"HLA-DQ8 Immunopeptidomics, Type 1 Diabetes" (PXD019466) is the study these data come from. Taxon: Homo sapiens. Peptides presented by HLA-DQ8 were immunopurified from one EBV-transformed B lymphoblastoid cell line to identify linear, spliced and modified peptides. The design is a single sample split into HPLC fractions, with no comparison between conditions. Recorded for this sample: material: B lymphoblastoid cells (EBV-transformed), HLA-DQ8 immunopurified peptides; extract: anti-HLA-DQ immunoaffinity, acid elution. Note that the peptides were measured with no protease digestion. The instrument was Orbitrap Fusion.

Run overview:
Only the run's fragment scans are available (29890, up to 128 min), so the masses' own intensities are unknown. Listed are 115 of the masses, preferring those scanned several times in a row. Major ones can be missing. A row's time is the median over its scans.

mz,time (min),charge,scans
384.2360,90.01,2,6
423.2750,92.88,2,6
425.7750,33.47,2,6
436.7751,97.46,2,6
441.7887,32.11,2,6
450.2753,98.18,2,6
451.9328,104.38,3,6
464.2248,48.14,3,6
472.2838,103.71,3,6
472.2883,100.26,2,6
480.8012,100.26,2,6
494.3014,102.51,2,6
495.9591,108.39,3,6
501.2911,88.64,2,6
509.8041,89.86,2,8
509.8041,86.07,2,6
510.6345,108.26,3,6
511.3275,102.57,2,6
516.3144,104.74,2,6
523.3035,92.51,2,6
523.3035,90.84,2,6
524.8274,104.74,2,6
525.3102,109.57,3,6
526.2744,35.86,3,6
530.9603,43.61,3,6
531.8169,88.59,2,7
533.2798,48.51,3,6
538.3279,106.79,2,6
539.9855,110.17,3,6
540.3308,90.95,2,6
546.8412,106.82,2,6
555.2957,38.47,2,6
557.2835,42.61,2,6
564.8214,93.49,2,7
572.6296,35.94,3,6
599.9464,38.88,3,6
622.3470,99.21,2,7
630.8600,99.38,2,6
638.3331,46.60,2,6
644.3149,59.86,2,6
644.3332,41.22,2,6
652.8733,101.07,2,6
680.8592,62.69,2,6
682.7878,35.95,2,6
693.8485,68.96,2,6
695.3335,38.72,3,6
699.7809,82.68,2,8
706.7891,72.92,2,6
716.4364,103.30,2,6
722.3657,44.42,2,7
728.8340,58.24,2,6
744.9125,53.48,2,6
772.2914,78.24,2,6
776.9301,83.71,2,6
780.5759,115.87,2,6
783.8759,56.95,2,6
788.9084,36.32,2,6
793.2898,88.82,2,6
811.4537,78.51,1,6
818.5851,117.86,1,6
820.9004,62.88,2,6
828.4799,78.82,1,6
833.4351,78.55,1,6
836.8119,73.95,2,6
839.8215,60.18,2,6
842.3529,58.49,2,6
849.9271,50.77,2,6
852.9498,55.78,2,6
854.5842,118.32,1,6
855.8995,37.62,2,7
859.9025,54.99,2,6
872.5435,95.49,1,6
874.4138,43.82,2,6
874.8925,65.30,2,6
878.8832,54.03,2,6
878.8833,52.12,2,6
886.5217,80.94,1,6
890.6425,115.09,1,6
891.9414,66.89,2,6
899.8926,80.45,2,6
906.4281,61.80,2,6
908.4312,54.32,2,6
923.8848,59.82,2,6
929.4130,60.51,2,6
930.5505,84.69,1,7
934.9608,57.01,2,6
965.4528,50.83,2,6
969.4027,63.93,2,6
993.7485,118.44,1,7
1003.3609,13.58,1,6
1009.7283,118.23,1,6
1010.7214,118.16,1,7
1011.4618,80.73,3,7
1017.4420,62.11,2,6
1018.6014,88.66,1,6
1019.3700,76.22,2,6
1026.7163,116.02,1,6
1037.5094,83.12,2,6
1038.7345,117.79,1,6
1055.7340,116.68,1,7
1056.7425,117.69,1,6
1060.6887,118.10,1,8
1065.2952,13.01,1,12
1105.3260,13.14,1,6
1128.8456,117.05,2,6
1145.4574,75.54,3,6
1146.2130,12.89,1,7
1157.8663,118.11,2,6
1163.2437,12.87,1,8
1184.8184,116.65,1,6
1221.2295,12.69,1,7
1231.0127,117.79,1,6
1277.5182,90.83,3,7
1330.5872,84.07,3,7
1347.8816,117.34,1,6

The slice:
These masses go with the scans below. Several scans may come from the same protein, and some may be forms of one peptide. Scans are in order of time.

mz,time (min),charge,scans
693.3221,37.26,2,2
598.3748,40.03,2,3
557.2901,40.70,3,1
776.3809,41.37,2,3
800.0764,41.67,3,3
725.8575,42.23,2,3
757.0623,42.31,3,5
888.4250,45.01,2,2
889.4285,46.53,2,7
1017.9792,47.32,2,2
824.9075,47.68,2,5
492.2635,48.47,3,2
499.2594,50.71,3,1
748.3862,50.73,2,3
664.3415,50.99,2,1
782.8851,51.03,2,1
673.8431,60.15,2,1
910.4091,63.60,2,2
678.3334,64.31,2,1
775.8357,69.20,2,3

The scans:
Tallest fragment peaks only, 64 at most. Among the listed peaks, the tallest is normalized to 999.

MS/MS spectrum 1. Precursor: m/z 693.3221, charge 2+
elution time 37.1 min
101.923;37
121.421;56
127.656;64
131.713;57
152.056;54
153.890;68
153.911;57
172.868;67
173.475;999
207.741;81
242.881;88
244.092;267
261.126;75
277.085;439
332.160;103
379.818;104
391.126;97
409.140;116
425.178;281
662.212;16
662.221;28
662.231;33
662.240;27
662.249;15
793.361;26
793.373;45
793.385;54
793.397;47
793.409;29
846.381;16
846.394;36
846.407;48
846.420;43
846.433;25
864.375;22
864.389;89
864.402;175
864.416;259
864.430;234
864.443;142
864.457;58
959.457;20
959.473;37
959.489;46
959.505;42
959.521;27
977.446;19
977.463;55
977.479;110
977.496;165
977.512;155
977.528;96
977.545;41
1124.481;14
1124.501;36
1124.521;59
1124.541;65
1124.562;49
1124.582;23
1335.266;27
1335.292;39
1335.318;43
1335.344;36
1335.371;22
First choice: GEHTPSALAIM(+15.99)EN
Confidence: moderate, 80%
Protein: Fructose-bisphosphate aldolase A (ALDOA, P04075), if the peptide is right
Peak labels:
101.923;37 <?>
121.421;56 <?>
127.656;64 <?>
131.713;57 <?>
152.056;54 <?>
153.890;68 <?>
153.911;57 <?>
172.868;67 <?>
173.475;999 <?>
207.741;81 <?>
242.881;88 <?>
244.092;267 <y2-18>
261.126;75 <?>
277.085;439 <?>
332.160;103 <?>
379.818;104 <?>
391.126;97 <y3-18>
409.140;116 <y3>
425.178;281 <b4>
662.212;16 <?>
662.221;28 <?>
662.231;33 <?>
662.240;27 <?>
662.249;15 <?>
793.361;26 <?>
793.373;45 <?>
793.385;54 <b8>
793.397;47 <?>
793.409;29 <?>
846.381;16 <?>
846.394;36 <?>
846.407;48 <b9-18>
846.420;43 <?>
846.433;25 <?>
864.375;22 <?>
864.389;89 <?>
864.402;175 <?>
864.416;259 <b9>
864.430;234 <?>
864.443;142 <?>
864.457;58 <?>
959.457;20 <?>
959.473;37 <?>
959.489;46 <b10-18>
959.505;42 <?>
959.521;27 <?>
977.446;19 <?>
977.463;55 <?>
977.479;110 <?>
977.496;165 <?>
977.512;155 <b10>
977.528;96 <?>
977.545;41 <?>
1124.481;14 <?>
1124.501;36 <?>
1124.521;59 <?>
1124.541;65 <b11>
1124.562;49 <?>
1124.582;23 <?>
1335.266;27 <?>
1335.292;39 <?>
1335.318;43 <?>
1335.344;36 <?>
1335.371;22 <?>

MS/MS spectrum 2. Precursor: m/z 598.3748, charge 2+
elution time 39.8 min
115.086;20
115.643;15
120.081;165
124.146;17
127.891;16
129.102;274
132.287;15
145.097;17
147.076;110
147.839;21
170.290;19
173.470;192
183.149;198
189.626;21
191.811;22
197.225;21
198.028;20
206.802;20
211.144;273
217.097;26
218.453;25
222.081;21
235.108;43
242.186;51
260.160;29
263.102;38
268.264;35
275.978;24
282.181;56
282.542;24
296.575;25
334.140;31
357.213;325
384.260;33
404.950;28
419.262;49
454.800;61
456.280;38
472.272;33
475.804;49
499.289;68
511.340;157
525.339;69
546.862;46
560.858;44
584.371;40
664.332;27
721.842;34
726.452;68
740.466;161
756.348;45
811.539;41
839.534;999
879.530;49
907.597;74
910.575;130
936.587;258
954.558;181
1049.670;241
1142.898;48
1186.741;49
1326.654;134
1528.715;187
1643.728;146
First choice: IKVDKGVVPLAG
Confidence: very high, 99%
Protein: Fructose-bisphosphate aldolase A (ALDOA, P04075) (or a close relative)
Peak labels:
115.086;20 <?>
115.643;15 <?>
120.081;165 <?>
124.146;17 <?>
127.891;16 <?>
129.102;274 <?>
132.287;15 <?>
145.097;17 <?>
147.076;110 <y2>
147.839;21 <?>
170.290;19 <?>
173.470;192 <?>
183.149;198 <PL-28 internal>
189.626;21 <?>
191.811;22 <?>
197.225;21 <?>
198.028;20 <?>
206.802;20 <?>
211.144;273 <PL internal>
217.097;26 <?>
218.453;25 <?>
222.081;21 <?>
235.108;43 <?>
242.186;51 <b2>
260.160;29 <y3>
263.102;38 <?>
268.264;35 <?>
275.978;24 <?>
282.181;56 <PLA internal>
282.542;24 <?>
296.575;25 <?>
334.140;31 <?>
357.213;325 <y4>
384.260;33 <KGVV internal>
404.950;28 <?>
419.262;49 <?>
454.800;61 <?>
456.280;38 <b4>
472.272;33 <?>
475.804;49 <?>
499.289;68 <?>
511.340;157 <?>
525.339;69 <b10^2>
546.862;46 <?>
560.858;44 <b11^2>
584.371;40 <b5>
664.332;27 <?>
721.842;34 <?>
726.452;68 <?>
740.466;161 <b7>
756.348;45 <?>
811.539;41 <a8>
839.534;999 <b8>
879.530;49 <?>
907.597;74 <?>
910.575;130 <?>
936.587;258 <b9>
954.558;181 <y10>
1049.670;241 <b10>
1142.898;48 <?>
1186.741;49 <?>
1326.654;134 <?>
1528.715;187 <?>
1643.728;146 <?>

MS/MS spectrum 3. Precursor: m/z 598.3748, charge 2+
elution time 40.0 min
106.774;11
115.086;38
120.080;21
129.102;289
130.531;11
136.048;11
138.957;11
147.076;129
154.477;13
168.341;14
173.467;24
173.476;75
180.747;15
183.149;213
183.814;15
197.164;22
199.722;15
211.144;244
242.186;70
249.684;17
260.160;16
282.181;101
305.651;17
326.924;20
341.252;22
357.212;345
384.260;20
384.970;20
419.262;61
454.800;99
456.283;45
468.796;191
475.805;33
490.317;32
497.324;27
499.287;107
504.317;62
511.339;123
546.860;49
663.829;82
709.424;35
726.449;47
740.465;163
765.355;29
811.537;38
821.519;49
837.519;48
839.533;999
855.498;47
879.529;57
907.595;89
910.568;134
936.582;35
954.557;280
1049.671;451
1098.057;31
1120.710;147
The same precursor as scan 2 and at about the same time. The peaks in common include scan 2's b7, b8, b9, b10, y2, y3, y4 and y10.
First choice: IKVDKGVVPLAG
Confidence: very high, 99%
Protein: Fructose-bisphosphate aldolase A (ALDOA, P04075) (or a close relative)
Peak labels:
106.774;11 <?>
115.086;38 <?>
120.080;21 <?>
129.102;289 <?>
130.531;11 <?>
136.048;11 <?>
138.957;11 <?>
147.076;129 <y2>
154.477;13 <?>
168.341;14 <?>
173.467;24 <?>
173.476;75 <?>
180.747;15 <?>
183.149;213 <PL-28 internal>
183.814;15 <?>
197.164;22 <?>
199.722;15 <?>
211.144;244 <PL internal>
242.186;70 <b2>
249.684;17 <?>
260.160;16 <y3>
282.181;101 <PLA internal>
305.651;17 <?>
326.924;20 <?>
341.252;22 <b3>
357.212;345 <y4>
384.260;20 <KGVV internal>
384.970;20 <?>
419.262;61 <?>
454.800;99 <?>
456.283;45 <b4>
468.796;191 <b9^2>
475.805;33 <?>
490.317;32 <?>
497.324;27 <?>
499.287;107 <?>
504.317;62 <?>
511.339;123 <?>
546.860;49 <?>
663.829;82 <?>
709.424;35 <?>
726.449;47 <?>
740.465;163 <b7>
765.355;29 <?>
811.537;38 <a8>
821.519;49 <b8-18>
837.519;48 <?>
839.533;999 <b8>
855.498;47 <y9>
879.529;57 <?>
907.595;89 <?>
910.568;134 <?>
936.582;35 <b9>
954.557;280 <y10>
1049.671;451 <b10>
1098.057;31 <?>
1120.710;147 <b11>

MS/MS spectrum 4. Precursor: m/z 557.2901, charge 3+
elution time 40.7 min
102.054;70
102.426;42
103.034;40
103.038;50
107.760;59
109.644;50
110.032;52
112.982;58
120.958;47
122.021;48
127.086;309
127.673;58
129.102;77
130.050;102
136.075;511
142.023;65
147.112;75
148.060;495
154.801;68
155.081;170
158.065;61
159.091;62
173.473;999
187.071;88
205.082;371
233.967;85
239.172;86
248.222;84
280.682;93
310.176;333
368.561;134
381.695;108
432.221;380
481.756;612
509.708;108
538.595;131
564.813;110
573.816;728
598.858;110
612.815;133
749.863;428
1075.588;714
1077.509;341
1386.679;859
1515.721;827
First choice: TPDKVNHAVLAVGYGE
Confidence: high, 90%
Protein: Pro-cathepsin H (CTSH, P09668)
Peak labels:
102.054;70 <immonium E>
102.426;42 <?>
103.034;40 <?>
103.038;50 <?>
107.760;59 <?>
109.644;50 <?>
110.032;52 <?>
112.982;58 <?>
120.958;47 <?>
122.021;48 <?>
127.086;309 <?>
127.673;58 <?>
129.102;77 <?>
130.050;102 <y1-18>
136.075;511 <immonium Y>
142.023;65 <?>
147.112;75 <?>
148.060;495 <y1>
154.801;68 <?>
155.081;170 <?>
158.065;61 <?>
159.091;62 <?>
173.473;999 <?>
187.071;88 <y2-18>
205.082;371 <y2>
233.967;85 <?>
239.172;86 <?>
248.222;84 <?>
280.682;93 <?>
310.176;333 <?>
368.561;134 <?>
381.695;108 <?>
432.221;380 <b8^2>
481.756;612 <b9^2>
509.708;108 <?>
538.595;131 <?>
564.813;110 <b11-18^2>
573.816;728 <b11^2>
598.858;110 <?>
612.815;133 <?>
749.863;428 <?>
1075.588;714 <b10>
1077.509;341 <?>
1386.679;859 <?>
1515.721;827 <?>

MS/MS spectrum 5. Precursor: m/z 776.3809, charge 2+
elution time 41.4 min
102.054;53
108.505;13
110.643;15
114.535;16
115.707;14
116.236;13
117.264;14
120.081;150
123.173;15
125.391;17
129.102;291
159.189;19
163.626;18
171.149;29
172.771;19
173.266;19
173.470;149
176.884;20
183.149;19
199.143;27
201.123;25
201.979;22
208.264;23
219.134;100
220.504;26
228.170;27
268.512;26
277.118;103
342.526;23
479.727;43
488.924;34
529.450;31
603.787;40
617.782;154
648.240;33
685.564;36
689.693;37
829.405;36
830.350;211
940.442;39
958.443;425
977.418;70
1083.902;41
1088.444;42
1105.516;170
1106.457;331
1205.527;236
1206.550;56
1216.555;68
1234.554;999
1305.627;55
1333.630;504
First choice: KPPSSGTSSEFEVVT
Confidence: high, 90%
Protein: TNFAIP3-interacting protein 1 (TNIP1, Q15025)
Peak labels:
102.054;53 <y1-18>
108.505;13 <?>
110.643;15 <?>
114.535;16 <?>
115.707;14 <?>
116.236;13 <?>
117.264;14 <?>
120.081;150 <immonium F>
123.173;15 <?>
125.391;17 <?>
129.102;291 <?>
159.189;19 <?>
163.626;18 <?>
171.149;29 <VV-28 internal>
172.771;19 <?>
173.266;19 <?>
173.470;149 <?>
176.884;20 <?>
183.149;19 <?>
199.143;27 <VV internal>
201.123;25 <y2-18>
201.979;22 <?>
208.264;23 <?>
219.134;100 <y2>
220.504;26 <?>
228.170;27 <?>
268.512;26 <?>
277.118;103 <EF internal>
342.526;23 <?>
479.727;43 <b10^2>
488.924;34 <?>
529.450;31 <?>
603.787;40 <?>
617.782;154 <b12^2>
648.240;33 <?>
685.564;36 <?>
689.693;37 <?>
829.405;36 <b9>
830.350;211 <?>
940.442;39 <b10-18>
958.443;425 <b10>
977.418;70 <?>
1083.902;41 <?>
1088.444;42 <?>
1105.516;170 <b11>
1106.457;331 <?>
1205.527;236 <?>
1206.550;56 <?>
1216.555;68 <b12-18>
1234.554;999 <b12>
1305.627;55 <a13>
1333.630;504 <b13>

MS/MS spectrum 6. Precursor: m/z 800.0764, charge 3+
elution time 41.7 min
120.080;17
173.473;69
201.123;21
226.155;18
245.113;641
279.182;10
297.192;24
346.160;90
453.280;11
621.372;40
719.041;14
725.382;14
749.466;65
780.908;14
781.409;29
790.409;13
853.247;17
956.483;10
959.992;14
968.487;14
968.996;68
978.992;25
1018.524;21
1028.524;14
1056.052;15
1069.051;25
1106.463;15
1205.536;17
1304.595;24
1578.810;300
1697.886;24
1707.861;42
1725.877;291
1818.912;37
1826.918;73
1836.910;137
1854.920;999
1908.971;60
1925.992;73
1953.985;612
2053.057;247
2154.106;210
First choice: KPAPVQKPPSSGTSSEFEVVTPE
Confidence: very high, 99%
Protein: TNFAIP3-interacting protein 1 (TNIP1, Q15025)
Peak labels:
120.080;17 <immonium F>
173.473;69 <?>
201.123;21 <VT internal>
226.155;18 <b2>
245.113;641 <y2>
279.182;10 <b3-18>
297.192;24 <b3>
346.160;90 <y3>
453.280;11 <PVQK internal>
621.372;40 <b6>
719.041;14 <?>
725.382;14 <b15^2>
749.466;65 <b7>
780.908;14 <b16-18^2>
781.409;29 <?>
790.409;13 <?>
853.247;17 <?>
956.483;10 <?>
959.992;14 <?>
968.487;14 <b19-18^2>
968.996;68 <?>
978.992;25 <?>
1018.524;21 <b20-17^2>
1028.524;14 <?>
1056.052;15 <?>
1069.051;25 <b21-17^2>
1106.463;15 <?>
1205.536;17 <?>
1304.595;24 <?>
1578.810;300 <b16>
1697.886;24 <a17>
1707.861;42 <b17-18>
1725.877;291 <b17>
1818.912;37 <?>
1826.918;73 <a18>
1836.910;137 <b18-18>
1854.920;999 <b18>
1908.971;60 <?>
1925.992;73 <a19>
1953.985;612 <b19>
2053.057;247 <b20>
2154.106;210 <b21>

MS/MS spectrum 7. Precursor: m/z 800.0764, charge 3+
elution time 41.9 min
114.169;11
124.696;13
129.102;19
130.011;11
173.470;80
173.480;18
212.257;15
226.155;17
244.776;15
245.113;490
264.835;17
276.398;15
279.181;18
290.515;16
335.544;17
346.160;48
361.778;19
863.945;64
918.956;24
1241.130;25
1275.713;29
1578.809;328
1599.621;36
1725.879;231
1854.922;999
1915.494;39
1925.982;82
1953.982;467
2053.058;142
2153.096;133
The same precursor as scan 6 and at about the same time. The peaks in common include scan 6's b2, b16, b17, b18, b19, b20, y2 and y3.
First choice: KPAPVQKPPSSGTSSEFEVVTPE
Confidence: high, 90%
Protein: TNFAIP3-interacting protein 1 (TNIP1, Q15025)
Peak labels:
114.169;11 <?>
124.696;13 <?>
129.102;19 <?>
130.011;11 <?>
173.470;80 <?>
173.480;18 <?>
212.257;15 <?>
226.155;17 <b2>
244.776;15 <?>
245.113;490 <y2>
264.835;17 <?>
276.398;15 <?>
279.181;18 <b3-18>
290.515;16 <?>
335.544;17 <?>
346.160;48 <y3>
361.778;19 <?>
863.945;64 <?>
918.956;24 <b18-18^2>
1241.130;25 <?>
1275.713;29 <b13>
1578.809;328 <b16>
1599.621;36 <?>
1725.879;231 <b17>
1854.922;999 <b18>
1915.494;39 <?>
1925.982;82 <a19>
1953.982;467 <b19>
2053.058;142 <b20>
2153.096;133 <?>

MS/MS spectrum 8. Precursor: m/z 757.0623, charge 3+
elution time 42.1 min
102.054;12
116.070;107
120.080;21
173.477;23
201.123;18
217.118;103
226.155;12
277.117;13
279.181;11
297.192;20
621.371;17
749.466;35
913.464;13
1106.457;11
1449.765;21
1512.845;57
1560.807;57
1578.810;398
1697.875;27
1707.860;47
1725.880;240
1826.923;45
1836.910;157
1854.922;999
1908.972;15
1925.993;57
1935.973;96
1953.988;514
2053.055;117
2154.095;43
Relative to scan 6, the neutral mass is about 129.04 Da lighter. Shared peaks include scan 6's b6, b7, b16, b17, b18, b19, b20 and b21. Shifted by that mass: scan 6's y2 to 116.07 (y1 here), y3 to 217.12 (y2 here).
First choice: KPAPVQKPPSSGTSSEFEVVTP
Confidence: very high, 99%
Protein: TNFAIP3-interacting protein 1 (TNIP1, Q15025)
Peak labels:
102.054;12 <immonium E>
116.070;107 <y1>
120.080;21 <immonium F>
173.477;23 <?>
201.123;18 <VT internal>
217.118;103 <y2>
226.155;12 <b2>
277.117;13 <EF internal>
279.181;11 <b3-18>
297.192;20 <b3>
621.371;17 <b6>
749.466;35 <b7>
913.464;13 <?>
1106.457;11 <?>
1449.765;21 <b15>
1512.845;57 <?>
1560.807;57 <b16-18>
1578.810;398 <b16>
1697.875;27 <a17>
1707.860;47 <b17-18>
1725.880;240 <b17>
1826.923;45 <a18>
1836.910;157 <b18-18>
1854.922;999 <b18>
1908.972;15 <?>
1925.993;57 <a19>
1935.973;96 <b19-18>
1953.988;514 <b19>
2053.055;117 <b20>
2154.095;43 <b21>

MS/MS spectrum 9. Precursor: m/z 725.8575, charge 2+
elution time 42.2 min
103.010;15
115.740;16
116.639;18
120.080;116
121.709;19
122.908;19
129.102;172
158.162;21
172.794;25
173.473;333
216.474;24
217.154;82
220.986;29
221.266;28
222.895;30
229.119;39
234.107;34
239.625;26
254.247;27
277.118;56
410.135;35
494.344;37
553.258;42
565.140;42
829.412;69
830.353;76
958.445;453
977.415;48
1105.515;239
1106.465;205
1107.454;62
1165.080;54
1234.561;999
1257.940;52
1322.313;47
Compared with scan 5, the neutral mass is about 101.05 Da lighter. Shared peaks include scan 5's b9, b10, b11 and b12.
First choice: KPPSSGTSSEFEVV
Confidence: high, 90%
Protein: TNFAIP3-interacting protein 1 (TNIP1, Q15025)
Peak labels:
103.010;15 <?>
115.740;16 <?>
116.639;18 <?>
120.080;116 <immonium F>
121.709;19 <?>
122.908;19 <?>
129.102;172 <?>
158.162;21 <?>
172.794;25 <?>
173.473;333 <?>
216.474;24 <?>
217.154;82 <y2>
220.986;29 <?>
221.266;28 <?>
222.895;30 <?>
229.119;39 <EV internal>
234.107;34 <?>
239.625;26 <?>
254.247;27 <?>
277.118;56 <EF internal>
410.135;35 <?>
494.344;37 <?>
553.258;42 <b11^2>
565.140;42 <?>
829.412;69 <b9>
830.353;76 <?>
958.445;453 <b10>
977.415;48 <?>
1105.515;239 <b11>
1106.465;205 <?>
1107.454;62 <?>
1165.080;54 <?>
1234.561;999 <b12>
1257.940;52 <?>
1322.313;47 <?>

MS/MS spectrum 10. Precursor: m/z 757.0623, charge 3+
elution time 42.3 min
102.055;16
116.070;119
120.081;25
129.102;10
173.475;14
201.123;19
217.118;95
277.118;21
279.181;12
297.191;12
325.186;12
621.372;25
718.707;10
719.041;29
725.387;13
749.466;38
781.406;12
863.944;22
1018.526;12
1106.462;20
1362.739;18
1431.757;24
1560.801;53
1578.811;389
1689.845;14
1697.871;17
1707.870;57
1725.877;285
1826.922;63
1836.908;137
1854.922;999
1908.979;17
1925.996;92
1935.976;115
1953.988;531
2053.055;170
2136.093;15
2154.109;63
Same precursor as scan 8 and at about the same time. Recurring here: scan 8's b16, b17, b18, b19, b20, b21, y1 and y2.
First choice: KPAPVQKPPSSGTSSEFEVVTP
Confidence: very high, 99%
Protein: TNFAIP3-interacting protein 1 (TNIP1, Q15025)
Peak labels:
102.055;16 <immonium E>
116.070;119 <y1>
120.081;25 <immonium F>
129.102;10 <?>
173.475;14 <?>
201.123;19 <VT internal>
217.118;95 <y2>
277.118;21 <EF internal>
279.181;12 <b3-18>
297.191;12 <b3>
325.186;12 <PVQ internal>
621.372;25 <b6>
718.707;10 <?>
719.041;29 <?>
725.387;13 <b15^2>
749.466;38 <b7>
781.406;12 <?>
863.944;22 <?>
1018.526;12 <b20-17^2>
1106.462;20 <?>
1362.739;18 <b14>
1431.757;24 <b15-18>
1560.801;53 <b16-18>
1578.811;389 <b16>
1689.845;14 <?>
1697.871;17 <?>
1707.870;57 <b17-18>
1725.877;285 <b17>
1826.922;63 <a18>
1836.908;137 <b18-18>
1854.922;999 <b18>
1908.979;17 <?>
1925.996;92 <a19>
1935.976;115 <b19-18>
1953.988;531 <b19>
2053.055;170 <b20>
2136.093;15 <b21-18>
2154.109;63 <b21>

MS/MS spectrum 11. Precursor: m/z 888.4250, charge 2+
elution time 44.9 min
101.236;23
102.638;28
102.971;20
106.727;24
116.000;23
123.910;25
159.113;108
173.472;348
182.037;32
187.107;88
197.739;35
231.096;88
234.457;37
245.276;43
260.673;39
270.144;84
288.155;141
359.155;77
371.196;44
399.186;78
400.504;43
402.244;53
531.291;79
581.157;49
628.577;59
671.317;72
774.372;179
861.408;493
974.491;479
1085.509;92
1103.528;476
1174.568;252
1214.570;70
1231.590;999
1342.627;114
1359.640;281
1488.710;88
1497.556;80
First choice: SVTEQGAELSNEERNL
Confidence: very high, 99%
Protein: 14-3-3 protein zeta/delta (YWHAZ, P63104)
Peak labels:
101.236;23 <?>
102.638;28 <?>
102.971;20 <?>
106.727;24 <?>
116.000;23 <?>
123.910;25 <?>
159.113;108 <a2>
173.472;348 <?>
182.037;32 <?>
187.107;88 <b2>
197.739;35 <?>
231.096;88 <TE internal>
234.457;37 <?>
245.276;43 <?>
260.673;39 <?>
270.144;84 <b3-18>
288.155;141 <b3>
359.155;77 <TEQ internal>
371.196;44 <?>
399.186;78 <b4-18>
400.504;43 <?>
402.244;53 <y3>
531.291;79 <y4>
581.157;49 <?>
628.577;59 <?>
671.317;72 <y12-18^2>
774.372;179 <y6>
861.408;493 <y7>
974.491;479 <y8>
1085.509;92 <y9-18>
1103.528;476 <y9>
1174.568;252 <y10>
1214.570;70 <y11-17>
1231.590;999 <y11>
1342.627;114 <y12-17>
1359.640;281 <y12>
1488.710;88 <y13>
1497.556;80 <?>

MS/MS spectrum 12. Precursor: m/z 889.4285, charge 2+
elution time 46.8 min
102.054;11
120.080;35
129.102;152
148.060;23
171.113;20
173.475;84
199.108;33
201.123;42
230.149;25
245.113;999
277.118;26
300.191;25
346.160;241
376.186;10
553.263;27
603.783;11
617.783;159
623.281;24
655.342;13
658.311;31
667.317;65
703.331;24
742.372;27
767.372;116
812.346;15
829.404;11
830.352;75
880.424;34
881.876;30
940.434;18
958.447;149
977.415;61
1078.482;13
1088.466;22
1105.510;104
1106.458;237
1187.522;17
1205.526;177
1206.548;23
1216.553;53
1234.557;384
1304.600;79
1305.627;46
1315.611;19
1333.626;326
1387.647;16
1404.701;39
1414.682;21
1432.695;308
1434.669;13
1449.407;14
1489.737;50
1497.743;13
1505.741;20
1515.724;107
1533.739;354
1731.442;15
Compared with scan 5, this peptide measures about 226.10 Da heavier. Recurring here: scan 5's b9, b10, b11, b12, b12^2 and b13.
First choice: KPPSSGTSSEFEVVTPE
Confidence: very high, 99%
Protein: TNFAIP3-interacting protein 1 (TNIP1, Q15025)
Peak labels:
102.054;11 <immonium E>
120.080;35 <immonium F>
129.102;152 <?>
148.060;23 <y1>
171.113;20 <TP-28 internal>
173.475;84 <?>
199.108;33 <TP internal>
201.123;42 <VT internal>
230.149;25 <?>
245.113;999 <y2>
277.118;26 <EF internal>
300.191;25 <VVT internal>
346.160;241 <y3>
376.186;10 <FEV internal>
553.263;27 <b11^2>
603.783;11 <?>
617.783;159 <b12^2>
623.281;24 <?>
655.342;13 <b7>
658.311;31 <b13-18^2>
667.317;65 <b13^2>
703.331;24 <?>
742.372;27 <b8>
767.372;116 <b15^2>
812.346;15 <?>
829.404;11 <b9>
830.352;75 <?>
880.424;34 <parent-18^2>
881.876;30 <?>
940.434;18 <b10-18>
958.447;149 <b10>
977.415;61 <?>
1078.482;13 <?>
1088.466;22 <?>
1105.510;104 <b11>
1106.458;237 <?>
1187.522;17 <?>
1205.526;177 <?>
1206.548;23 <y11-18>
1216.553;53 <b12-18>
1234.557;384 <b12>
1304.600;79 <?>
1305.627;46 <a13>
1315.611;19 <b13-18>
1333.626;326 <b13>
1387.647;16 <?>
1404.701;39 <a14>
1414.682;21 <b14-18>
1432.695;308 <b14>
1434.669;13 <?>
1449.407;14 <?>
1489.737;50 <?>
1497.743;13 <?>
1505.741;20 <a15>
1515.724;107 <b15-18>
1533.739;354 <b15>
1731.442;15 <?>

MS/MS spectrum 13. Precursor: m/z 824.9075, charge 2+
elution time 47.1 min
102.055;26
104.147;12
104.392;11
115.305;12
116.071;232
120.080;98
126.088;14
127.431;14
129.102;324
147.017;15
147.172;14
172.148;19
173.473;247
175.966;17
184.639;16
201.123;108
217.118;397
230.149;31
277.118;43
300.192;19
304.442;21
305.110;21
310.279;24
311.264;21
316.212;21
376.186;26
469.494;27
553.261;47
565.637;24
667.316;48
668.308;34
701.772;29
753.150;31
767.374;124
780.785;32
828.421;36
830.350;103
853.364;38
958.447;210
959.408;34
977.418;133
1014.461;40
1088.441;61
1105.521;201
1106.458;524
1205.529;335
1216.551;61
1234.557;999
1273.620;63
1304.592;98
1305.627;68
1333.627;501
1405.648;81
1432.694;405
Relative to scan 5, this peptide measures about 97.05 Da heavier. Shared peaks include that scan's b10, b11, b12 and b13.
First choice: KPPSSGTSSEFEVVTP
Confidence: high, 90%
Protein: TNFAIP3-interacting protein 1 (TNIP1, Q15025)
Peak labels:
102.055;26 <immonium E>
104.147;12 <?>
104.392;11 <?>
115.305;12 <?>
116.071;232 <y1>
120.080;98 <immonium F>
126.088;14 <?>
127.431;14 <?>
129.102;324 <?>
147.017;15 <?>
147.172;14 <?>
172.148;19 <?>
173.473;247 <?>
175.966;17 <?>
184.639;16 <?>
201.123;108 <VT internal>
217.118;397 <y2>
230.149;31 <?>
277.118;43 <EF internal>
300.192;19 <VVT internal>
304.442;21 <?>
305.110;21 <?>
310.279;24 <?>
311.264;21 <?>
316.212;21 <?>
376.186;26 <FEV internal>
469.494;27 <?>
553.261;47 <b11^2>
565.637;24 <?>
667.316;48 <b13^2>
668.308;34 <?>
701.772;29 <?>
753.150;31 <?>
767.374;124 <b15^2>
780.785;32 <?>
828.421;36 <?>
830.350;103 <?>
853.364;38 <?>
958.447;210 <b10>
959.408;34 <?>
977.418;133 <?>
1014.461;40 <?>
1088.441;61 <?>
1105.521;201 <b11>
1106.458;524 <?>
1205.529;335 <?>
1216.551;61 <b12-18>
1234.557;999 <b12>
1273.620;63 <?>
1304.592;98 <?>
1305.627;68 <a13>
1333.627;501 <b13>
1405.648;81 <y14-18>
1432.694;405 <b14>

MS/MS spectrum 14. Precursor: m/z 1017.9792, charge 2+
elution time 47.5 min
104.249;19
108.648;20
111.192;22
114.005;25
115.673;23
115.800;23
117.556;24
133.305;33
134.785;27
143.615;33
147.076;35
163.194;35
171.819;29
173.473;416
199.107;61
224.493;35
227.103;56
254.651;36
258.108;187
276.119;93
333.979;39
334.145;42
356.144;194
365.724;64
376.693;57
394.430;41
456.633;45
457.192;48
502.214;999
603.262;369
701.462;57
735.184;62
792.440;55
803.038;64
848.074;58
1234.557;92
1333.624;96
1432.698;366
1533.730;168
Compared with scan 12, this peptide measures about 257.10 Da heavier. Shared peaks include scan 12's b12, b13, b14 and b15. Moved by the same mass: that scan's y2 to 502.21 (y4 here), y3 to 603.26 (y5 here).
First choice: KPPSSGTSSEFEVVTPEEQ
Confidence: high, 90%
Protein: TNFAIP3-interacting protein 1 (TNIP1, Q15025)
Peak labels:
104.249;19 <?>
108.648;20 <?>
111.192;22 <?>
114.005;25 <?>
115.673;23 <?>
115.800;23 <?>
117.556;24 <?>
133.305;33 <?>
134.785;27 <?>
143.615;33 <?>
147.076;35 <y1>
163.194;35 <?>
171.819;29 <?>
173.473;416 <?>
199.107;61 <TP internal>
224.493;35 <?>
227.103;56 <PE internal>
254.651;36 <?>
258.108;187 <y2-18>
276.119;93 <y2>
333.979;39 <?>
334.145;42 <?>
356.144;194 <PEE internal>
365.724;64 <?>
376.693;57 <?>
394.430;41 <?>
456.633;45 <?>
457.192;48 <TPEE internal>
502.214;999 <y4>
603.262;369 <y5>
701.462;57 <?>
735.184;62 <?>
792.440;55 <?>
803.038;64 <?>
848.074;58 <?>
1234.557;92 <b12>
1333.624;96 <b13>
1432.698;366 <b14>
1533.730;168 <b15>

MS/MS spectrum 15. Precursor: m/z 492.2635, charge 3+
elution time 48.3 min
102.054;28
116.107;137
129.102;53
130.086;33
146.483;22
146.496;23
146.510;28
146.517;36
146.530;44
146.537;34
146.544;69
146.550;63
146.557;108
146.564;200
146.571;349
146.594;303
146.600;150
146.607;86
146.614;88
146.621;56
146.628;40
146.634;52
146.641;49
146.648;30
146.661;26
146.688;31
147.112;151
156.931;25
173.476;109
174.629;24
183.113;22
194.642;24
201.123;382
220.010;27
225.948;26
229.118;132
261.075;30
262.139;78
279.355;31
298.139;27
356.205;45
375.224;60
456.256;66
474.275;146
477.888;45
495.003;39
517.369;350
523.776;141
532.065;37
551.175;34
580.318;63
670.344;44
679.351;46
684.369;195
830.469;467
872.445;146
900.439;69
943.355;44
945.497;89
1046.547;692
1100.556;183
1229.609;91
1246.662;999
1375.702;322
First choice: VESITDIRADIDK
Confidence: very high, 99%
Protein: Lysosome-associated membrane glycoprotein 1 (LAMP1, P11279)
Peak labels:
102.054;28 <immonium E>
116.107;137 <?>
129.102;53 <y1-18>
130.086;33 <y1-17>
146.483;22 <?>
146.496;23 <?>
146.510;28 <?>
146.517;36 <?>
146.530;44 <?>
146.537;34 <?>
146.544;69 <?>
146.550;63 <?>
146.557;108 <?>
146.564;200 <?>
146.571;349 <?>
146.594;303 <?>
146.600;150 <?>
146.607;86 <?>
146.614;88 <?>
146.621;56 <?>
146.628;40 <?>
146.634;52 <?>
146.641;49 <?>
146.648;30 <?>
146.661;26 <?>
146.688;31 <?>
147.112;151 <y1>
156.931;25 <?>
173.476;109 <?>
174.629;24 <?>
183.113;22 <?>
194.642;24 <?>
201.123;382 <a2>
220.010;27 <?>
225.948;26 <?>
229.118;132 <b2>
261.075;30 <?>
262.139;78 <y2>
279.355;31 <?>
298.139;27 <b3-18>
356.205;45 <?>
375.224;60 <y3>
456.256;66 <DIRA internal>
474.275;146 <?>
477.888;45 <?>
495.003;39 <?>
517.369;350 <?>
523.776;141 <y9^2>
532.065;37 <?>
551.175;34 <?>
580.318;63 <y10^2>
670.344;44 <?>
679.351;46 <y12-18^2>
684.369;195 <?>
830.469;467 <y7>
872.445;146 <?>
900.439;69 <?>
943.355;44 <?>
945.497;89 <y8>
1046.547;692 <y9>
1100.556;183 <b10>
1229.609;91 <?>
1246.662;999 <y11>
1375.702;322 <y12>

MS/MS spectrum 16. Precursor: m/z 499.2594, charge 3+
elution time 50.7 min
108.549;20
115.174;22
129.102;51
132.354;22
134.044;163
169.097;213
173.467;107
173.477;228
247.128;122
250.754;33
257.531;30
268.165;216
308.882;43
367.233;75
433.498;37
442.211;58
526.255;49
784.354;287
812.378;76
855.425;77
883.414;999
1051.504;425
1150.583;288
First choice: APKGDEEGVPAVVID
Confidence: very high, 99%
Protein: Plastin-2 (LCP1, P13796)
Peak labels:
108.549;20 <?>
115.174;22 <?>
129.102;51 <?>
132.354;22 <?>
134.044;163 <y1>
169.097;213 <b2>
173.467;107 <?>
173.477;228 <?>
247.128;122 <y2>
250.754;33 <?>
257.531;30 <?>
268.165;216 <VPA internal>
308.882;43 <?>
367.233;75 <VPAV internal>
433.498;37 <?>
442.211;58 <b9^2>
526.255;49 <b11^2>
784.354;287 <?>
812.378;76 <?>
855.425;77 <a9>
883.414;999 <b9>
1051.504;425 <b11>
1150.583;288 <?>

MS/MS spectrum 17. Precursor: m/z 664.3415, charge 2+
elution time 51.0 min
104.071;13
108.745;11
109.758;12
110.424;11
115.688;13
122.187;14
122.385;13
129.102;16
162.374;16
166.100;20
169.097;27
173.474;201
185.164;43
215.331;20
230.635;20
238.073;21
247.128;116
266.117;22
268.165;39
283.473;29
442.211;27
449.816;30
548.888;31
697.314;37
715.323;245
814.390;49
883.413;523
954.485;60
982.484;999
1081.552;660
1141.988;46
Compared with scan 16, the neutral mass is about 168.09 Da lighter. Recurring here: that scan's y2. Moved by the same mass, divided by the ion's charge: that scan's b9 to 715.32 (b7 here), b11 to 883.41 (b9 here), b11^2 to 442.21 (b9^2 here).
First choice: KGDEEGVPAVVID
Confidence: high, 90%
Protein: Plastin-2 (LCP1, P13796)
Peak labels:
104.071;13 <?>
108.745;11 <?>
109.758;12 <?>
110.424;11 <?>
115.688;13 <?>
122.187;14 <?>
122.385;13 <?>
129.102;16 <?>
162.374;16 <?>
166.100;20 <?>
169.097;27 <b2-17>
173.474;201 <?>
185.164;43 <?>
215.331;20 <?>
230.635;20 <?>
238.073;21 <?>
247.128;116 <y2>
266.117;22 <?>
268.165;39 <VPA internal>
283.473;29 <?>
442.211;27 <b9^2>
449.816;30 <?>
548.888;31 <?>
697.314;37 <b7-18>
715.323;245 <b7>
814.390;49 <?>
883.413;523 <b9>
954.485;60 <a10>
982.484;999 <b10>
1081.552;660 <b11>
1141.988;46 <?>

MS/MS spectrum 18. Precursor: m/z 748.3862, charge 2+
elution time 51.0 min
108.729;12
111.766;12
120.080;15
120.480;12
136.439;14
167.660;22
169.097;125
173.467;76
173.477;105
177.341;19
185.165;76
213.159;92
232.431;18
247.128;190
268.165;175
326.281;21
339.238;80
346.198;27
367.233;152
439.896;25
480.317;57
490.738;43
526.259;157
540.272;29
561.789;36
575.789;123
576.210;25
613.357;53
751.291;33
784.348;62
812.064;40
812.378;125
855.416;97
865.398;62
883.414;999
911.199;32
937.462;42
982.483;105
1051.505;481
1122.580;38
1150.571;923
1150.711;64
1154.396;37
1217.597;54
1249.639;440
The same neutral mass as scan 16, at another charge and at about the same time. The peaks in common include that scan's b2, b9, b11, b11^2 and y2.
First choice: APKGDEEGVPAVVID
Confidence: very high, 99%
Protein: Plastin-2 (LCP1, P13796)
Peak labels:
108.729;12 <?>
111.766;12 <?>
120.080;15 <?>
120.480;12 <?>
136.439;14 <?>
167.660;22 <?>
169.097;125 <b2>
173.467;76 <?>
173.477;105 <?>
177.341;19 <?>
185.165;76 <VI-28 internal>
213.159;92 <VI internal>
232.431;18 <?>
247.128;190 <y2>
268.165;175 <VPA internal>
326.281;21 <?>
339.238;80 <?>
346.198;27 <y3>
367.233;152 <VPAV internal>
439.896;25 <?>
480.317;57 <PAVVI internal>
490.738;43 <b10^2>
526.259;157 <b11^2>
540.272;29 <?>
561.789;36 <?>
575.789;123 <b12^2>
576.210;25 <?>
613.357;53 <y6>
751.291;33 <?>
784.348;62 <b8>
812.064;40 <?>
812.378;125 <?>
855.416;97 <a9>
865.398;62 <b9-18>
883.414;999 <b9>
911.199;32 <?>
937.462;42 <?>
982.483;105 <?>
1051.505;481 <b11>
1122.580;38 <a12>
1150.571;923 <b12>
1150.711;64 <?>
1154.396;37 <?>
1217.597;54 <?>
1249.639;440 <b13>

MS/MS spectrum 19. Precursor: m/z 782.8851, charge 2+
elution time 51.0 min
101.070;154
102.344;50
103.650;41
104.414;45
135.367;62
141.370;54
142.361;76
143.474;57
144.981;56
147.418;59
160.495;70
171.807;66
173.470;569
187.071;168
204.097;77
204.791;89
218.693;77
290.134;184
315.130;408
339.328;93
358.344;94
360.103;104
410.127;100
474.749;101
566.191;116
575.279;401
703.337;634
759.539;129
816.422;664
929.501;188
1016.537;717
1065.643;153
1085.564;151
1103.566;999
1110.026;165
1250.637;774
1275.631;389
First choice: GEQFSSLIQREPSS
Confidence: very high, 99%
Protein: E3 ubiquitin-protein ligase NEDD4-like (NEDD4L, Q96PU5)
Peak labels:
101.070;154 <immonium Q>
102.344;50 <?>
103.650;41 <?>
104.414;45 <?>
135.367;62 <?>
141.370;54 <?>
142.361;76 <?>
143.474;57 <?>
144.981;56 <?>
147.418;59 <?>
160.495;70 <?>
171.807;66 <?>
173.470;569 <?>
187.071;168 <b2>
204.097;77 <?>
204.791;89 <?>
218.693;77 <?>
290.134;184 <y3>
315.130;408 <b3>
339.328;93 <?>
358.344;94 <?>
360.103;104 <?>
410.127;100 <?>
474.749;101 <?>
566.191;116 <?>
575.279;401 <y5>
703.337;634 <y6>
759.539;129 <?>
816.422;664 <y7>
929.501;188 <y8>
1016.537;717 <y9>
1065.643;153 <?>
1085.564;151 <y10-18>
1103.566;999 <y10>
1110.026;165 <?>
1250.637;774 <y11>
1275.631;389 <b11>

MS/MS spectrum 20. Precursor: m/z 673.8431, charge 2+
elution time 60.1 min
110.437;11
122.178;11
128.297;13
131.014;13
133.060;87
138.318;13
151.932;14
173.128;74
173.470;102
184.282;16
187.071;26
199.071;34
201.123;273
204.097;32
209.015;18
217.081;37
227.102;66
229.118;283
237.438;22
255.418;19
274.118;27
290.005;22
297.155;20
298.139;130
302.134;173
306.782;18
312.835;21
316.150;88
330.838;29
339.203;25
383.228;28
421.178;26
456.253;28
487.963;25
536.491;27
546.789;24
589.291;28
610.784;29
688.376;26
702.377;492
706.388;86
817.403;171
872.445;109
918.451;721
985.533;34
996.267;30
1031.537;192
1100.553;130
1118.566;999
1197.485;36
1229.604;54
Compared with scan 15, the neutral mass is about 128.10 Da lighter. Shared peaks include that scan's b2 and b10. Shifted by that mass: scan 15's y7 to 702.38 (y6 here), y8 to 817.40 (y7 here), y9 to 918.45 (y8 here), y11 to 1118.57 (y10 here).
First choice: VESITDIRADID
Confidence: very high, 99%
Protein: Lysosome-associated membrane glycoprotein 1 (LAMP1, P11279)
Peak labels:
110.437;11 <?>
122.178;11 <?>
128.297;13 <?>
131.014;13 <?>
133.060;87 <?>
138.318;13 <?>
151.932;14 <?>
173.128;74 <?>
173.470;102 <?>
184.282;16 <?>
187.071;26 <AD internal>
199.071;34 <ES-18 internal>
201.123;273 <a2>
204.097;32 <?>
209.015;18 <?>
217.081;37 <ES internal>
227.102;66 <?>
229.118;283 <b2>
237.438;22 <?>
255.418;19 <?>
274.118;27 <?>
290.005;22 <?>
297.155;20 <?>
298.139;130 <b3-18>
302.134;173 <?>
306.782;18 <?>
312.835;21 <?>
316.150;88 <b3>
330.838;29 <?>
339.203;25 <?>
383.228;28 <?>
421.178;26 <?>
456.253;28 <DIRA internal>
487.963;25 <?>
536.491;27 <?>
546.789;24 <?>
589.291;28 <y5>
610.784;29 <?>
688.376;26 <?>
702.377;492 <y6>
706.388;86 <?>
817.403;171 <y7>
872.445;109 <?>
918.451;721 <y8>
985.533;34 <b9>
996.267;30 <?>
1031.537;192 <y9>
1100.553;130 <b10>
1118.566;999 <y10>
1197.485;36 <?>
1229.604;54 <y11-18>

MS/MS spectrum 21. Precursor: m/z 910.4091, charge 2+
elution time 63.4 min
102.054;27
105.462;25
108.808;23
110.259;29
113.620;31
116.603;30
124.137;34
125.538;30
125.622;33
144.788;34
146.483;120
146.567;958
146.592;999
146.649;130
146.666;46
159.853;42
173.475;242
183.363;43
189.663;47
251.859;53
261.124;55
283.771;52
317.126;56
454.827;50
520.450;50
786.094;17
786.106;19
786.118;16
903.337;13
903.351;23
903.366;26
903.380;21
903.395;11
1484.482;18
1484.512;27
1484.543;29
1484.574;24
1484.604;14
First choice: unidentified

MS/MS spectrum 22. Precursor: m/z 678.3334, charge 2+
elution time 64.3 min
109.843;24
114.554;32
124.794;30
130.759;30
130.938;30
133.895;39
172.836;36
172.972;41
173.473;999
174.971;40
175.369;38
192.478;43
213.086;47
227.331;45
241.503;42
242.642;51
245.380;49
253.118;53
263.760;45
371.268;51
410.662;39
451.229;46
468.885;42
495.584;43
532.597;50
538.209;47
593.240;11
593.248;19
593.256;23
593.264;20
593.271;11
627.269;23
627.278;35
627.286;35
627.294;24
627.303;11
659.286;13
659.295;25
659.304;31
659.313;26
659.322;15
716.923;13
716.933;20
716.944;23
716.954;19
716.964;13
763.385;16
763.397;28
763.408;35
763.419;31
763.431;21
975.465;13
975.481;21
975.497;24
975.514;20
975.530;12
First choice: GPGPAAGAALPDQSF
Confidence: low, 50%
Protein: Programmed cell death protein 6 (PDCD6, O75340), if the peptide is right
Peak labels:
109.843;24 <?>
114.554;32 <?>
124.794;30 <?>
130.759;30 <?>
130.938;30 <?>
133.895;39 <?>
172.836;36 <?>
172.972;41 <?>
173.473;999 <?>
174.971;40 <?>
175.369;38 <?>
192.478;43 <?>
213.086;47 <?>
227.331;45 <?>
241.503;42 <?>
242.642;51 <?>
245.380;49 <?>
253.118;53 <y2>
263.760;45 <?>
371.268;51 <?>
410.662;39 <?>
451.229;46 <b6>
468.885;42 <?>
495.584;43 <?>
532.597;50 <?>
538.209;47 <?>
593.240;11 <?>
593.248;19 <?>
593.256;23 <y5>
593.264;20 <?>
593.271;11 <?>
627.269;23 <?>
627.278;35 <?>
627.286;35 <?>
627.294;24 <?>
627.303;11 <?>
659.286;13 <?>
659.295;25 <?>
659.304;31 <?>
659.313;26 <?>
659.322;15 <?>
716.923;13 <?>
716.933;20 <?>
716.944;23 <?>
716.954;19 <?>
716.964;13 <?>
763.385;16 <?>
763.397;28 <?>
763.408;35 <b10>
763.419;31 <?>
763.431;21 <?>
975.465;13 <?>
975.481;21 <?>
975.497;24 <b12>
975.514;20 <?>
975.530;12 <?>

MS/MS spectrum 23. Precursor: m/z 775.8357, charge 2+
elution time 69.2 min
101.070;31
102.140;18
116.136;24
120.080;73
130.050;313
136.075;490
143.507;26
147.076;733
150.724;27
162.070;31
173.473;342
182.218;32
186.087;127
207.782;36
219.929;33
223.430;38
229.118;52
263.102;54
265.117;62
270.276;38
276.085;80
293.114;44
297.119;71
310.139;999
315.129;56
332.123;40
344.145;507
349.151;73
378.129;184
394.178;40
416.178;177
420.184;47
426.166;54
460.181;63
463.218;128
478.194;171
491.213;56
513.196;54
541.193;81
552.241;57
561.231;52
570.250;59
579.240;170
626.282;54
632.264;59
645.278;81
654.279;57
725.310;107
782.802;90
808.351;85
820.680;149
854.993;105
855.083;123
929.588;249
First choice: LDDFYTATEGQYQ
Confidence: very high, 98%
Protein: Tyrosine-protein kinase Lyn (LYN, P07948)
Peak labels:
101.070;31 <immonium Q>
102.140;18 <?>
116.136;24 <?>
120.080;73 <immonium F>
130.050;313 <y1-17>
136.075;490 <immonium Y>
143.507;26 <?>
147.076;733 <y1>
150.724;27 <?>
162.070;31 <?>
173.473;342 <?>
182.218;32 <?>
186.087;127 <GQ internal>
207.782;36 <?>
219.929;33 <?>
223.430;38 <?>
229.118;52 <b2>
263.102;54 <DF internal>
265.117;62 <YT internal>
270.276;38 <?>
276.085;80 <?>
293.114;44 <y2-17>
297.119;71 <EGQ-18 internal>
310.139;999 <y2>
315.129;56 <EGQ internal>
332.123;40 <?>
344.145;507 <b3>
349.151;73 <GQY internal>
378.129;184 <DDF internal>
394.178;40 <?>
416.178;177 <TEGQ internal>
420.184;47 <y3-18>
426.166;54 <DFY internal>
460.181;63 <?>
463.218;128 <a4>
478.194;171 <y4-17>
491.213;56 <b4>
513.196;54 <?>
541.193;81 <DDFY internal>
552.241;57 <?>
561.231;52 <?>
570.250;59 <?>
579.240;170 <?>
626.282;54 <a5>
632.264;59 <?>
645.278;81 <?>
654.279;57 <b5>
725.310;107 <y6>
782.802;90 <?>
808.351;85 <b7-18>
820.680;149 <?>
854.993;105 <?>
855.083;123 <?>
929.588;249 <?>

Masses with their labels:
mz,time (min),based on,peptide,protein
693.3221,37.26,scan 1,GEHTPSALAIM(+15.99)EN (uncertain),"ALDOA, if the peptide is right"
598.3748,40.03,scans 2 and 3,IKVDKGVVPLAG,ALDOA (or a close relative)
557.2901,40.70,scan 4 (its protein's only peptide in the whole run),TPDKVNHAVLAVGYGE,CTSH (rests on one peptide)
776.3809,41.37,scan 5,KPPSSGTSSEFEVVT,TNIP1
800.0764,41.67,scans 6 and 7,KPAPVQKPPSSGTSSEFEVVTPE,TNIP1
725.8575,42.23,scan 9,KPPSSGTSSEFEVV,TNIP1
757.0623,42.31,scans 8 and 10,KPAPVQKPPSSGTSSEFEVVTP,TNIP1
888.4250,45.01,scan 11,SVTEQGAELSNEERNL,YWHAZ
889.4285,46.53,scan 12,KPPSSGTSSEFEVVTPE,TNIP1
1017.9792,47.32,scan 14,KPPSSGTSSEFEVVTPEEQ,TNIP1
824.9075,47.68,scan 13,KPPSSGTSSEFEVVTP,TNIP1
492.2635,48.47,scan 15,VESITDIRADIDK,LAMP1
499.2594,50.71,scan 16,APKGDEEGVPAVVID,LCP1
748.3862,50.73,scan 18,APKGDEEGVPAVVID,LCP1
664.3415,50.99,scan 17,KGDEEGVPAVVID,LCP1
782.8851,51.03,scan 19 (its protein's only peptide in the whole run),GEQFSSLIQREPSS,NEDD4L (rests on one peptide)
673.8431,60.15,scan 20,VESITDIRADID,LAMP1
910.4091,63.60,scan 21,no label,-
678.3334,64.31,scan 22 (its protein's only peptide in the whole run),GPGPAAGAALPDQSF (only a guess),"PDCD6, if the peptide is right (rests on one peptide)"
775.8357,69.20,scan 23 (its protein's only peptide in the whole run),LDDFYTATEGQYQ,LYN (rests on one peptide)

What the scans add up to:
- Scans 5, 6, 7, 8, 9, 10, 12, 13 and 14: 7 peptides of TNFAIP3-interacting protein 1 (TNIP1, Q15025). These scans cover residues 109-133 of its 636 residues.
- Scans 15 and 20: 2 peptides of Lysosome-associated membrane glycoprotein 1 (LAMP1, P11279). These scans cover residues 139-151 of its 417 residues.
- Scans 16, 17 and 18: 2 peptides of Plastin-2 (LCP1, P13796). These scans cover residues 307-321 of its 627 residues.